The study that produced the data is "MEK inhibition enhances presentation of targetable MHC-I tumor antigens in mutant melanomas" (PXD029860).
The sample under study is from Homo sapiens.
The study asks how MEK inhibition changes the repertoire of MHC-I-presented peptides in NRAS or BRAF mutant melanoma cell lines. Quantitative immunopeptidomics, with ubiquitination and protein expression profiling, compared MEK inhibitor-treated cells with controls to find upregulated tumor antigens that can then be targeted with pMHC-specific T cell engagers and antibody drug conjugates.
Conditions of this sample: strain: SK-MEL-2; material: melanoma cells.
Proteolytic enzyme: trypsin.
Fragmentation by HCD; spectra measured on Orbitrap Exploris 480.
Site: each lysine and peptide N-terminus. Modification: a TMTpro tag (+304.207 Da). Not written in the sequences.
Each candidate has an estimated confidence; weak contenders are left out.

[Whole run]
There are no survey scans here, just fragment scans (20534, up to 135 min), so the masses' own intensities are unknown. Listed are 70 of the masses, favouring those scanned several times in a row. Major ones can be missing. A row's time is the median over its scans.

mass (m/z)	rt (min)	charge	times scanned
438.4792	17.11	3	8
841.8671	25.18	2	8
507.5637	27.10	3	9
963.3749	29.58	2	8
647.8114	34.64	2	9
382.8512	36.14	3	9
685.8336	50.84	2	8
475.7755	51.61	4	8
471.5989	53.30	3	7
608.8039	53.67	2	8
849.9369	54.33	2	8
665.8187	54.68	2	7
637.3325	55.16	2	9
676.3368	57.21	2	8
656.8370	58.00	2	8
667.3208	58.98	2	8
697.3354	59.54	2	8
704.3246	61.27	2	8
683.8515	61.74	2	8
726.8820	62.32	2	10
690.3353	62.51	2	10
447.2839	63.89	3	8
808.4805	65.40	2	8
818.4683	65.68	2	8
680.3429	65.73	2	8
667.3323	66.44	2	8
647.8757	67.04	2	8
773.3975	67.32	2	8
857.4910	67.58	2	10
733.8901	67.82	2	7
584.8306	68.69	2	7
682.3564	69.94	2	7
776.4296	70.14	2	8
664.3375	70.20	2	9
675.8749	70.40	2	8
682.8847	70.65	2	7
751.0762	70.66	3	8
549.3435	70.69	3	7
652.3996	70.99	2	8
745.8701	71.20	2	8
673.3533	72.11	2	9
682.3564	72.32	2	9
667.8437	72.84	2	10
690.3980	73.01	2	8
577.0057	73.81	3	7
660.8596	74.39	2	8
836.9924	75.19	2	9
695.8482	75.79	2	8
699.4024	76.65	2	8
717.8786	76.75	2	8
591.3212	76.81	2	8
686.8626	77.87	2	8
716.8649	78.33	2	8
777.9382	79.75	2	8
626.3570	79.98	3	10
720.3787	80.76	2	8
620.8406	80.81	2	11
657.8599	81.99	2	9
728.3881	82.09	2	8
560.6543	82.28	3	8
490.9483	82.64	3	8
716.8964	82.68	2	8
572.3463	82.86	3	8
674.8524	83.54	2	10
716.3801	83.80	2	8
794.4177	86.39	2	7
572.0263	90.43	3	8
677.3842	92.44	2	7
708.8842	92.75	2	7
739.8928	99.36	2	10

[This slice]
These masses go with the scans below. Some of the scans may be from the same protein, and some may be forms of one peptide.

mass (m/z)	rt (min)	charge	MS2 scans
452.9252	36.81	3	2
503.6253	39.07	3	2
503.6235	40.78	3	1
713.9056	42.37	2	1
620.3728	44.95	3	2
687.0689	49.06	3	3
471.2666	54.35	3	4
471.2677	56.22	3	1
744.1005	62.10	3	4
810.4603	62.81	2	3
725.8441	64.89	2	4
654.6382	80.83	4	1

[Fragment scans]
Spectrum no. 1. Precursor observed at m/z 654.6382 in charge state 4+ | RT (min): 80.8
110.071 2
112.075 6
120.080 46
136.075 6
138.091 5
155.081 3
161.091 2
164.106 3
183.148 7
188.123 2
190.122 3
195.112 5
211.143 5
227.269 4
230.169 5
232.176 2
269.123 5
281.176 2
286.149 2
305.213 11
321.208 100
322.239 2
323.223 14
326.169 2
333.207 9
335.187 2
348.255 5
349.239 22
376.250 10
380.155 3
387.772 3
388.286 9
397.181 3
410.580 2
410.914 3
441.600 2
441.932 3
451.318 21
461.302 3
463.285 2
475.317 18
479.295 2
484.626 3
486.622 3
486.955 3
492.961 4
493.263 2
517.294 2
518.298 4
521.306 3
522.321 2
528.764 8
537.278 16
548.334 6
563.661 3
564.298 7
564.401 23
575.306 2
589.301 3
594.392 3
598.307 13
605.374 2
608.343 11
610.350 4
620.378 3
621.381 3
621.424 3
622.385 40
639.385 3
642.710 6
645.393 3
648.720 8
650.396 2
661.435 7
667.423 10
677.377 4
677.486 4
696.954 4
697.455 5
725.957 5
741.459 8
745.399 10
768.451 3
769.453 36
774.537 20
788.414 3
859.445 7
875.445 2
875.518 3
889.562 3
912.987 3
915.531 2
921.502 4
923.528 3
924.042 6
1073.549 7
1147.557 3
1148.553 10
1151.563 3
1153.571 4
Peak annotations: 451.318 y1 +K, 564.401 y2 +L, 677.486 y3 +L, 774.537 y4 +P, 387.772 y4++, 889.562 y5 +D, 661.435 y6++ +K, 725.957 y7++ +E, 875.518 y10++ +GNQ, 924.042 y11++ +P, 376.250 b1 +A, 475.317 b2 +V, 622.385 b3 +F, 769.453 b4 +F, 923.528 b6 +PG, 921.502 b11++, 915.531 y11-NH3++, 912.987 b11-NH3++, 348.255 a1, 594.392 a3, 741.459 a4, 269.123 internal PGN, 326.169 internal DPL, 397.181 internal PGNQ, 677.377 internal EKD, 120.080 imm. F, 305.213 cleaved tag
Best match: AVFFPGNQEKDPLLK
Confidence: 0.99

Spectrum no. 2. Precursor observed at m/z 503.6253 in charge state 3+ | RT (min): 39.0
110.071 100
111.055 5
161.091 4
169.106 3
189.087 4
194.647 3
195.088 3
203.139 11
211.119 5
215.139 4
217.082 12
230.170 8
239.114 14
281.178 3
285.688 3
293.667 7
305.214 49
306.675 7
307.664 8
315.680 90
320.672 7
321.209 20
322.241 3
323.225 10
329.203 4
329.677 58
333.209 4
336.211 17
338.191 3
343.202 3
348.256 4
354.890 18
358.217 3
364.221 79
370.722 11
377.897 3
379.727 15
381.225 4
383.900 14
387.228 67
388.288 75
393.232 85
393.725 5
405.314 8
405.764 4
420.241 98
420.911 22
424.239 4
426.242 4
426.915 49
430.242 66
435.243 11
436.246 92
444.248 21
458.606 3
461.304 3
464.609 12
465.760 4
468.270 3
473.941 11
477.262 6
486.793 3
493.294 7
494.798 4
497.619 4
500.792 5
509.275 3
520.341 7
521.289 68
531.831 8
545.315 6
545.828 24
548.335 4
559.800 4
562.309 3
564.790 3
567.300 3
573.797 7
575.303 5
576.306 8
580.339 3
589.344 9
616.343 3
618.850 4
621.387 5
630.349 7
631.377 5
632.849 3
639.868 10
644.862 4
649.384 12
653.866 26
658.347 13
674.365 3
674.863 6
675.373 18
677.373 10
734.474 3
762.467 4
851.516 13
Peak annotations: 203.139 y2 +IA, 851.516 y5 +KSE, 545.315 y7++ +TH, 420.241 b1 +D, 521.289 b2 +T, 658.347 b3 +H, 329.677 b3++, 545.828 b4++ +K, 589.344 b5++ +S, 653.866 b6++ +E, 320.672 b3-H2O++, 580.339 b5-H2O++, 644.862 b6-H2O++, 493.294 a2, 630.349 a3, 497.619 precursor-H2O+++, 631.377 internal KSE-H2O, 649.384 internal KSE, 762.467 internal KSEI, 110.071 imm. H, 305.214 cleaved tag
Best match: DTHKSEIA
Confidence: 0.95

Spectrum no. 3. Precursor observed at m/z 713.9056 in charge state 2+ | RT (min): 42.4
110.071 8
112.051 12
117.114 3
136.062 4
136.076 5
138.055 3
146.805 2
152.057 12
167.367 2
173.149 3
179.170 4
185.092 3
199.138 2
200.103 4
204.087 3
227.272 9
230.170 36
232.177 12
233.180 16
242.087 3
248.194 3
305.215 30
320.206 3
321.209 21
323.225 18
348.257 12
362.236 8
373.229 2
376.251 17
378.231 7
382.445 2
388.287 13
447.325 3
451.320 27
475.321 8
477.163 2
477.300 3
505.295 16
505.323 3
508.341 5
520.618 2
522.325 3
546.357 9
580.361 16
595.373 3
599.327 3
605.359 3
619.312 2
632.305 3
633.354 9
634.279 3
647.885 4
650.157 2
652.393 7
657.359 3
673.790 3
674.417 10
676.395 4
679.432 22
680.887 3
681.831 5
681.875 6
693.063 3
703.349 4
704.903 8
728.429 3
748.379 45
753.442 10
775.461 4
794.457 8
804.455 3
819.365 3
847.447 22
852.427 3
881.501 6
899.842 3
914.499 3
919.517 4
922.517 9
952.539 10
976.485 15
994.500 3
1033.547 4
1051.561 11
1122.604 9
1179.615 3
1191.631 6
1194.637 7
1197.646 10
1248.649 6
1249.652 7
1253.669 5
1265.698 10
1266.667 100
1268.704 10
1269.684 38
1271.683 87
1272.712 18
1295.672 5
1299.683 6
Peak annotations: 451.320 y1 +K, 580.361 y2 +E, 679.432 y3 +V, 794.457 y4 +D, 922.517 y5 +Q, 1051.561 y6 +E, 376.251 b1 +A, 505.295 b2 +E, 633.354 b3 +Q, 748.379 b4 +D, 847.447 b5 +V, 976.485 b6 +E, 1033.547 y6-H2O, 348.257 a1, 477.300 a2, 605.359 a3, 704.903 precursor-H2O++, 305.215 cleaved tag
Best match: AEQDVEK
Confidence: 0.99

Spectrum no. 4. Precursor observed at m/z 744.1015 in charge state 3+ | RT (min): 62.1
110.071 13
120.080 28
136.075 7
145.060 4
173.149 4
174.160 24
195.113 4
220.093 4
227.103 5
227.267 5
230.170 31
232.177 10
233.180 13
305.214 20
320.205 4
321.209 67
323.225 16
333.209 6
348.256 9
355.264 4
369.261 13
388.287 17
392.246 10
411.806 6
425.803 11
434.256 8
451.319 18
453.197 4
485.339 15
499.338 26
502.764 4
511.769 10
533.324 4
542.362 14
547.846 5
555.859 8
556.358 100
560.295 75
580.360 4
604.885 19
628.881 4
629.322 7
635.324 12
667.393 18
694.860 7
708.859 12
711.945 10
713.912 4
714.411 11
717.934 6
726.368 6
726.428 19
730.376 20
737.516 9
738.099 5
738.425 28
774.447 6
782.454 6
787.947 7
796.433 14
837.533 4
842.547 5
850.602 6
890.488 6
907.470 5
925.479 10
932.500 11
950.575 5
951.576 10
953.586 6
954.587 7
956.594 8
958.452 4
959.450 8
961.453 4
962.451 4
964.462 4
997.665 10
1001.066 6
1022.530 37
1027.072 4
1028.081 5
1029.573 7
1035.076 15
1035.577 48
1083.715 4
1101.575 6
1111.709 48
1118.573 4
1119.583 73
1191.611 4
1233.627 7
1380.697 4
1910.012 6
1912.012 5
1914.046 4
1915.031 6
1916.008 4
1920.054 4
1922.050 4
Peak annotations: 451.319 y1 +K, 580.360 y2 +E, 667.393 y3 +S, 796.433 y4 +E, 925.479 y5 +E, 1022.530 y6 +P, 511.769 y6++, 1119.583 y7 +P, 560.295 y7++, 1233.627 y8 +N, 1380.697 y9 +F, 737.516 b1 +K, 369.261 b1++, 850.602 b2 +L, 425.803 b2++, 997.665 b3 +F, 499.338 b3++, 1111.709 b4 +N, 556.358 b4++, 604.885 b5++ +P, 717.934 b7++ +PE, 782.454 b8++ +E, 890.488 b10++ +SE, 907.470 y5-H2O, 502.764 y6-H2O++, 1101.575 y7-H2O, 547.846 b4-NH3++, 1083.715 a4, 738.099 precursor-H2O+++, 738.425 precursor-NH3+++, 195.113 internal PP, 227.103 internal PE, 453.197 internal PPEE, 120.080 imm. F, 305.214 cleaved tag
Best match: KLFNPPEESEK
Confidence: 0.99

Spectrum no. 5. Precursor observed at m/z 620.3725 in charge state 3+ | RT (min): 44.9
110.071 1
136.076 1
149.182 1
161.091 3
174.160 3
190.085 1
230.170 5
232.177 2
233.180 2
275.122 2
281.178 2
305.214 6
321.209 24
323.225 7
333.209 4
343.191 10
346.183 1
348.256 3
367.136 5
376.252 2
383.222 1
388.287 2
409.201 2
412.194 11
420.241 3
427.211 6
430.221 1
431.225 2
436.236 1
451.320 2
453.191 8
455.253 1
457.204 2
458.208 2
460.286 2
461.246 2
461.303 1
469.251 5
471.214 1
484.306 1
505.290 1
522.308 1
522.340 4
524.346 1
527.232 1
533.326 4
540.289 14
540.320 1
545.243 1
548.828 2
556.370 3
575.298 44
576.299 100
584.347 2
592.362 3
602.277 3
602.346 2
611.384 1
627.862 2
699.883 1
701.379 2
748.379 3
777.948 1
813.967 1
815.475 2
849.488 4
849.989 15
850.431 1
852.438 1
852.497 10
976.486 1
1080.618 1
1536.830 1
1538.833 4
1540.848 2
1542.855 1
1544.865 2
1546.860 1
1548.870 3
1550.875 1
Relative to scan 3, the neutral mass is about 432.30 Da heavier. Shared peaks include that scan's b1, b2, b4, b6 and y1.
Peak annotations: 451.320 y1 +K, 556.370 y4++ +VEK, 376.252 b1 +A, 505.290 b2 +E, 748.379 b4 +QD, 976.486 b6 +VE, 348.256 a1, 305.214 cleaved tag
Best match: AEQDVEKK
Confidence: 0.65

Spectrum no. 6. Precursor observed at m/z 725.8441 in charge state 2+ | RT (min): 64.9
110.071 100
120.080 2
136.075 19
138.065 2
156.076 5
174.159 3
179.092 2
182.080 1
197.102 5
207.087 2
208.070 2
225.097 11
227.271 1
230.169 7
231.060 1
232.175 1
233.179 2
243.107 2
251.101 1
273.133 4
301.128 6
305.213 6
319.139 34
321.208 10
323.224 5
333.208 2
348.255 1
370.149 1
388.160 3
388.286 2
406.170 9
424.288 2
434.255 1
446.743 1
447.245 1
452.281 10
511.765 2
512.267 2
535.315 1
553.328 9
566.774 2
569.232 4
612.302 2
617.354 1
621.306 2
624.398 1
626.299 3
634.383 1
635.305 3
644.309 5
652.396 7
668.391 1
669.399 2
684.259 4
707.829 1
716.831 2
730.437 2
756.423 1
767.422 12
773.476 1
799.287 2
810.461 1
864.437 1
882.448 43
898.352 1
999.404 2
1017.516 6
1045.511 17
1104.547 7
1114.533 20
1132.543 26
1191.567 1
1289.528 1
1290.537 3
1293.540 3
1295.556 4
Peak annotations: 182.080 y1 +Y, 319.139 y2 +H, 406.170 y3 +S, 569.232 y4 +Y, 684.259 y5 +D, 799.287 y6 +D, 898.352 y7 +V, 999.404 y8 +T, 452.281 b1 +F, 553.328 b2 +T, 652.396 b3 +V, 767.422 b4 +D, 882.448 b5 +D, 1045.511 b6 +Y, 1132.543 b7 +S, 635.305 b8++ +H, 301.128 y2-H2O, 388.160 y3-H2O, 535.315 b2-H2O, 634.383 b3-H2O, 864.437 b5-H2O, 1114.533 b7-H2O, 626.299 b8-H2O++, 424.288 a1, 624.398 a3, 1017.516 a6, 1104.547 a7, 716.831 precursor-H2O++, 197.102 internal SH-CO, 207.087 internal SH-H2O, 225.097 internal SH, 231.060 internal DD, 251.101 internal YS, 110.071 imm. H, 120.080 imm. F, 136.075 imm. Y, 305.213 cleaved tag
Best match: FTVDDYSHY
Confidence: 0.99

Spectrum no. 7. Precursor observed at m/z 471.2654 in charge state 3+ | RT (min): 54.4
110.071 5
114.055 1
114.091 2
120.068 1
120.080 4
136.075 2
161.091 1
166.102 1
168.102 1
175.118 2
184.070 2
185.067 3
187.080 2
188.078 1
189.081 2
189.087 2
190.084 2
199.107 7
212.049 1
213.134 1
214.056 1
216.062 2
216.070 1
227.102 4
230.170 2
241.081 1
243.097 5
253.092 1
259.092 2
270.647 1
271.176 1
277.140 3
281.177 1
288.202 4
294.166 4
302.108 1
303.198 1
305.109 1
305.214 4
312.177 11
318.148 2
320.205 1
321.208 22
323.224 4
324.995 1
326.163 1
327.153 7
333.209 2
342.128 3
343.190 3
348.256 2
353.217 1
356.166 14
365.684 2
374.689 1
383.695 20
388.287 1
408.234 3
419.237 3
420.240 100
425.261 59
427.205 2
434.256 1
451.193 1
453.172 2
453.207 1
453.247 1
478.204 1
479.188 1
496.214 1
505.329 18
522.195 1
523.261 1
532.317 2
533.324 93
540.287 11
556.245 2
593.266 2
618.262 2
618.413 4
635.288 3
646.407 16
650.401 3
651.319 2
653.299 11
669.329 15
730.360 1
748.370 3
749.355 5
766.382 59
Peak annotations: 175.118 y1 +R, 540.287 y4 +TTY, 270.647 y4++, 669.329 y5 +E, 766.382 y6 +P, 383.695 y6++, 420.240 b1 +D, 533.324 b2 +L, 646.407 b3 +L, 523.261 y4-NH3, 651.319 y5-H2O, 326.163 y5-H2O++, 748.370 y6-H2O, 749.355 y6-NH3, 374.689 y6-H2O++, 505.329 a2, 618.413 a3, 136.075 imm. Y
Best match: DLLPETTYR
Confidence: 0.95

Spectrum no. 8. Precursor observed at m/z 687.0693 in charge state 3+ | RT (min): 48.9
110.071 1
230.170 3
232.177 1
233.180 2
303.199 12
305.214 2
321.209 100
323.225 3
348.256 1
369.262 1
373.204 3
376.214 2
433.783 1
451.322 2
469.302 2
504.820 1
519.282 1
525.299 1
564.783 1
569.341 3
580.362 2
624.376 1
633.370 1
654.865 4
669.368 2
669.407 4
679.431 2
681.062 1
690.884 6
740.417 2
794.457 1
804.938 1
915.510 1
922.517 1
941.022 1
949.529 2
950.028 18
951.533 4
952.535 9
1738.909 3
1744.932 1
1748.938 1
Against scan 3, the neutral mass is about 632.39 Da heavier. Recurring here: that scan's y1, y2, y3, y4 and y5.
Peak annotations: 451.322 y1 +K, 580.362 y2 +E, 679.431 y3 +V, 794.457 y4 +D, 922.517 y5 +Q, 369.262 b1++ +K, 433.783 b2++ +E, 469.302 b3++ +A, 504.820 b4++ +A, 569.341 b5++ +E, 633.370 b6++ +Q, 690.884 b7++ +D, 740.417 b8++ +V, 804.938 b9++ +E, 681.062 precursor-H2O+++, 305.214 cleaved tag
Best match: KEAAEQDVEK
Confidence: 0.90

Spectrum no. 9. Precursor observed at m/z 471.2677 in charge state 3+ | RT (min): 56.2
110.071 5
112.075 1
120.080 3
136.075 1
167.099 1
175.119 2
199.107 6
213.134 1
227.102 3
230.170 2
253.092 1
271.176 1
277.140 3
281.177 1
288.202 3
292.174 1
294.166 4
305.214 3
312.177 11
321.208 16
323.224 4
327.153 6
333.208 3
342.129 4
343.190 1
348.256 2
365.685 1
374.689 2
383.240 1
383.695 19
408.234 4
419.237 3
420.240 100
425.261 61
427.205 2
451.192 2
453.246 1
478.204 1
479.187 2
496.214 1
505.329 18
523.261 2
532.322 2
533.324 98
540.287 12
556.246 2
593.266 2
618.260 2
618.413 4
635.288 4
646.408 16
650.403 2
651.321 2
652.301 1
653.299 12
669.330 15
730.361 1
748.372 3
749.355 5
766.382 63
The same precursor as scan 7, but 2 min later. The peaks in common include scan 7's b1, b2, b3, y1, y4, y5, y6 and y6++.
Peak annotations: 175.119 y1 +R, 540.287 y4 +TTY, 669.330 y5 +E, 766.382 y6 +P, 383.695 y6++, 420.240 b1 +D, 533.324 b2 +L, 646.408 b3 +L, 523.261 y4-NH3, 651.321 y5-H2O, 652.301 y5-NH3, 748.372 y6-H2O, 749.355 y6-NH3, 374.689 y6-H2O++, 505.329 a2, 618.413 a3, 199.107 internal PE-CO, 227.102 internal PE, 136.075 imm. Y, 305.214 cleaved tag
Best match: DLLPETTYR
Confidence: 0.90

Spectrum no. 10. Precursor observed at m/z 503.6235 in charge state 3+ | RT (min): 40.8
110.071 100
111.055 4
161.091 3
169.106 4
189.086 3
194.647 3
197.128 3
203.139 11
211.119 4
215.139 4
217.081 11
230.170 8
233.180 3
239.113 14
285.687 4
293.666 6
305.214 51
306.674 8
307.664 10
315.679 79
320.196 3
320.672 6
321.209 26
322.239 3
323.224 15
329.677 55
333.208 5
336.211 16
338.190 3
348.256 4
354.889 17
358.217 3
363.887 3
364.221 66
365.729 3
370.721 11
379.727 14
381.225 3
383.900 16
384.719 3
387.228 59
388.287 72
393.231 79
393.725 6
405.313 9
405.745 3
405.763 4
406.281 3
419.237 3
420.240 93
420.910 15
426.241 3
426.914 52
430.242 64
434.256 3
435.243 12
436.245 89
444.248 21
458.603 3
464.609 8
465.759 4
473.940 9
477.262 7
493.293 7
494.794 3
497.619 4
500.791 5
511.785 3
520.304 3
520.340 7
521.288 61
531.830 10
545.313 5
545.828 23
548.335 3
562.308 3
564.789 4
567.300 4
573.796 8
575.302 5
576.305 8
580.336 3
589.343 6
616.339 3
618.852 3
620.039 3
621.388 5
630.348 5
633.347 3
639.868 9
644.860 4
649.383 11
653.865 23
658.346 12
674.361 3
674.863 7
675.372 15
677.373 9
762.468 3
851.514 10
Same precursor as scan 2, but 2 min later. Shared peaks include scan 2's b3, b3++, b4++, b5++, b6++, y2, y5 and y7++.
Peak annotations: 203.139 y2 +IA, 851.514 y5 +KSE, 494.794 y6++ +H, 545.313 y7++ +T, 420.240 b1 +D, 521.288 b2 +T, 658.346 b3 +H, 329.677 b3++, 545.828 b4++ +K, 589.343 b5++ +S, 653.865 b6++ +E, 320.672 b3-H2O++, 580.336 b5-H2O++, 644.860 b6-H2O++, 493.293 a2, 630.348 a3, 497.619 precursor-H2O+++, 649.383 internal KSE, 762.468 internal KSEI, 110.071 imm. H, 305.214 cleaved tag
Best match: DTHKSEIA
Confidence: 0.98

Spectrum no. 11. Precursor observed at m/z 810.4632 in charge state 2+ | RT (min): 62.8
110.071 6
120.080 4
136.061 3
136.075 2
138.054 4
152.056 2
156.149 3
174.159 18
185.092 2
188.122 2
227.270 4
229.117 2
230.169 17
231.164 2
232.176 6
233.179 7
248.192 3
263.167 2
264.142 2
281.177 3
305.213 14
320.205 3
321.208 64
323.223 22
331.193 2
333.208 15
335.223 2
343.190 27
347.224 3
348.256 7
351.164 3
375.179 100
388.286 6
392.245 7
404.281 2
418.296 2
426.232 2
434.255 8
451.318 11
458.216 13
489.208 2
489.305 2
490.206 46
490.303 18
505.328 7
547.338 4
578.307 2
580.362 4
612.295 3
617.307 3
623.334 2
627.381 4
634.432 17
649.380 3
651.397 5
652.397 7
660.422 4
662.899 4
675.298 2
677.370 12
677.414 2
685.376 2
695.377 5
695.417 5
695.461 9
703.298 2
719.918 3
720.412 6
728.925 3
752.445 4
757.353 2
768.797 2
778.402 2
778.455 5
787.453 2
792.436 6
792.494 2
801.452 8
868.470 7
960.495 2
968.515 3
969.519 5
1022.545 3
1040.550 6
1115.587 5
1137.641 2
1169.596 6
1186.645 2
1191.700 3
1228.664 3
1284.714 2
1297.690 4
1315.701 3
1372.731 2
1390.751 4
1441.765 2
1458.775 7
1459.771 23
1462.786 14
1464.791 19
Peak annotations: 451.318 y1 +K, 580.362 y2 +E, 651.397 y3 +A, 752.445 y4 +T, 968.515 y6 +SE, 1115.587 y7 +F, 1228.664 y8 +L, 392.245 b1 +S, 505.328 b2 +L, 652.397 b3 +F, 868.470 b5 +SE, 969.519 b6 +T, 1040.550 b7 +A, 1169.596 b8 +E, 1022.545 b7-H2O, 801.452 precursor-H2O++, 120.080 imm. F, 305.213 cleaved tag
Best match: SLFSETAEK
Confidence: 0.85

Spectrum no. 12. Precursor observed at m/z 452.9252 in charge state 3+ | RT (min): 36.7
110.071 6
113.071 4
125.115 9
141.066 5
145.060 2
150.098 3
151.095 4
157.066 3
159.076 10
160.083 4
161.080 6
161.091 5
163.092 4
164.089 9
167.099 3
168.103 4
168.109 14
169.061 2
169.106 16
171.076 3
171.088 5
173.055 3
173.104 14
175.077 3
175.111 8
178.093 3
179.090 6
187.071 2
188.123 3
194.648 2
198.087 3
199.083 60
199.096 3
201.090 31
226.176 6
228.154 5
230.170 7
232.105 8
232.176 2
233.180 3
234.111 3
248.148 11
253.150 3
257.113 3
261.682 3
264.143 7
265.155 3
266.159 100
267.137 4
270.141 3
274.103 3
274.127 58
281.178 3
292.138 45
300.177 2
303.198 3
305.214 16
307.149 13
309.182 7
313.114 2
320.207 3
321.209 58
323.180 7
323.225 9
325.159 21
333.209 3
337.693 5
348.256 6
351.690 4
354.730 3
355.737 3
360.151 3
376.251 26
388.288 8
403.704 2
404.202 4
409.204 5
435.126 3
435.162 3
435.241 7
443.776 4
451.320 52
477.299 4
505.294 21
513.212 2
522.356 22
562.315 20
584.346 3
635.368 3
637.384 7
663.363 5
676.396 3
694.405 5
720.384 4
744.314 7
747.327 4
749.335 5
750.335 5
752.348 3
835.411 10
Peak annotations: 451.320 y1 +K, 522.356 y2 +A, 261.682 y2++, 637.384 y3 +D, 694.405 y4 +G, 376.251 b1 +A, 505.294 b2 +E, 562.315 b3 +G, 663.363 b4 +T, 720.384 b5 +G, 835.411 b6 +D, 676.396 y4-H2O, 348.256 a1, 477.299 a2, 635.368 a4, 305.214 cleaved tag
Best match: AEGTGDAK
Confidence: 0.99

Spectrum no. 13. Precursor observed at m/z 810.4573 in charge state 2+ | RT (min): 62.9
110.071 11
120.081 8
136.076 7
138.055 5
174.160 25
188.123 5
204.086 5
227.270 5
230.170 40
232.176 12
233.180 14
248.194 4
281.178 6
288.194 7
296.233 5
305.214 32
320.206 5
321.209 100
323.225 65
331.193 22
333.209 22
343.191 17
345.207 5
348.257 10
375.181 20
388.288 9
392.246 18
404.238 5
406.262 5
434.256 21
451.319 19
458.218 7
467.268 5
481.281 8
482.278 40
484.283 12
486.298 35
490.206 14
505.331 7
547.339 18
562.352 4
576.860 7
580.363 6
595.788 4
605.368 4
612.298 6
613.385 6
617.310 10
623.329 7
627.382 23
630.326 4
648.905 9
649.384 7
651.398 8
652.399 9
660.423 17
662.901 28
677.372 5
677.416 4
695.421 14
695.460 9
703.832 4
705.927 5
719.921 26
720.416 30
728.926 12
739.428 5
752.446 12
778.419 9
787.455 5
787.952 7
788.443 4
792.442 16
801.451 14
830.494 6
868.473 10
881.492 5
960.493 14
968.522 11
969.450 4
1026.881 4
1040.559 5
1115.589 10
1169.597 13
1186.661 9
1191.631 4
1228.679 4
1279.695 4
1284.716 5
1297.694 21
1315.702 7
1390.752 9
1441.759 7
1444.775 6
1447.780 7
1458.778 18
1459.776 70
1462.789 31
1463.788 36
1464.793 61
Same precursor as scan 11 and at about the same time. Shared peaks include that scan's b8, y1, y2, y3, y4, y6, y7 and y8.
Peak annotations: 451.319 y1 +K, 580.363 y2 +E, 651.398 y3 +A, 752.446 y4 +T, 881.492 y5 +E, 968.522 y6 +S, 1115.589 y7 +F, 1228.679 y8 +L, 392.246 b1 +S, 505.331 b2 +L, 652.399 b3 +F, 739.428 b4 +S, 868.473 b5 +E, 1040.559 b7 +TA, 1169.597 b8 +E, 562.352 y2-H2O, 801.451 precursor-H2O++, 120.081 imm. F, 305.214 cleaved tag
Best match: SLFSETAEK
Confidence: 0.90

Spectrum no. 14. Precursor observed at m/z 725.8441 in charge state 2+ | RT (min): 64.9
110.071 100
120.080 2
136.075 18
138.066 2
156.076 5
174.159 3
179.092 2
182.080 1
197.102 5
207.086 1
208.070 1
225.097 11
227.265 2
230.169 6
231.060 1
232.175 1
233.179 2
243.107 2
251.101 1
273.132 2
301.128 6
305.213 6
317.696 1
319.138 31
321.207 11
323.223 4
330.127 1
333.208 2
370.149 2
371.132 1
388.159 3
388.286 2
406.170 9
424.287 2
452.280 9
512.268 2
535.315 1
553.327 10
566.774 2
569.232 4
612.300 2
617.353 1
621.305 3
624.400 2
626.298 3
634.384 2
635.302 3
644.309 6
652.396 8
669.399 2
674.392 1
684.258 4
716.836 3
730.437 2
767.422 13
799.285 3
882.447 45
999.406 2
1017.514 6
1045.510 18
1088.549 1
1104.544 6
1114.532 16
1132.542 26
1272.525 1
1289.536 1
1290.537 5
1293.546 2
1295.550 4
Same precursor as scan 6 and at about the same time. The peaks in common include scan 6's b8++, y1, y2, y3, y4, y5, y6 and y8.
Peak annotations: 182.080 y1 +Y, 319.138 y2 +H, 406.170 y3 +S, 569.232 y4 +Y, 684.258 y5 +D, 799.285 y6 +D, 999.406 y8 +TV, 452.280 b1 +F, 553.327 b2 +T, 652.396 b3 +V, 767.422 b4 +D, 882.447 b5 +D, 1045.510 b6 +Y, 1132.542 b7 +S, 635.302 b8++ +H, 301.128 y2-H2O, 388.159 y3-H2O, 535.315 b2-H2O, 634.384 b3-H2O, 1114.532 b7-H2O, 626.298 b8-H2O++, 424.287 a1, 624.400 a3, 1017.514 a6, 1104.544 a7, 716.836 precursor-H2O++, 197.102 internal SH-CO, 207.086 internal SH-H2O, 225.097 internal SH, 231.060 internal DD, 251.101 internal YS, 330.127 internal VDD, 110.071 imm. H, 120.080 imm. F, 136.075 imm. Y, 305.213 cleaved tag
Best match: FTVDDYSHY
Confidence: 0.99

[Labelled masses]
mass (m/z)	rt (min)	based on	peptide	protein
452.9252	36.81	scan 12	AEGTGDAK	HMGN4
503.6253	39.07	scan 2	DTHKSEIA	ALB of Bos taurus, a contaminant
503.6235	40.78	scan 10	DTHKSEIA	ALB of Bos taurus, a contaminant
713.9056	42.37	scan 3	AEQDVEK	RPL13
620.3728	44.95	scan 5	AEQDVEKK (uncertain)	RPL13, if the peptide is right
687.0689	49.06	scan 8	KEAAEQDVEK	RPL13
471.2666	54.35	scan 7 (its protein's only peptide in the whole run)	DLLPETTYR	FNDC3B (rests on one peptide)
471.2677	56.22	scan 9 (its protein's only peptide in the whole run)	DLLPETTYR	FNDC3B (rests on one peptide)
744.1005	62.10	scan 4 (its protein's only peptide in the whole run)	KLFNPPEESEK	CMC2 (rests on one peptide)
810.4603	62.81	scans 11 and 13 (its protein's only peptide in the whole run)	SLFSETAEK	EXOC2 (rests on one peptide)
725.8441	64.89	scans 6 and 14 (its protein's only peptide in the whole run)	FTVDDYSHY	DYNC2H1 (rests on one peptide)
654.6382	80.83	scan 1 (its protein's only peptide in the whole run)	AVFFPGNQEKDPLLK	GPNMB (rests on one peptide)

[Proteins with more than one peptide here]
- Scans 3 and 8: 2 peptides of Large ribosomal subunit protein eL13 (RPL13, P26373). These scans cover residues 200-209 of its 211 residues. Scan 5 may belong here too.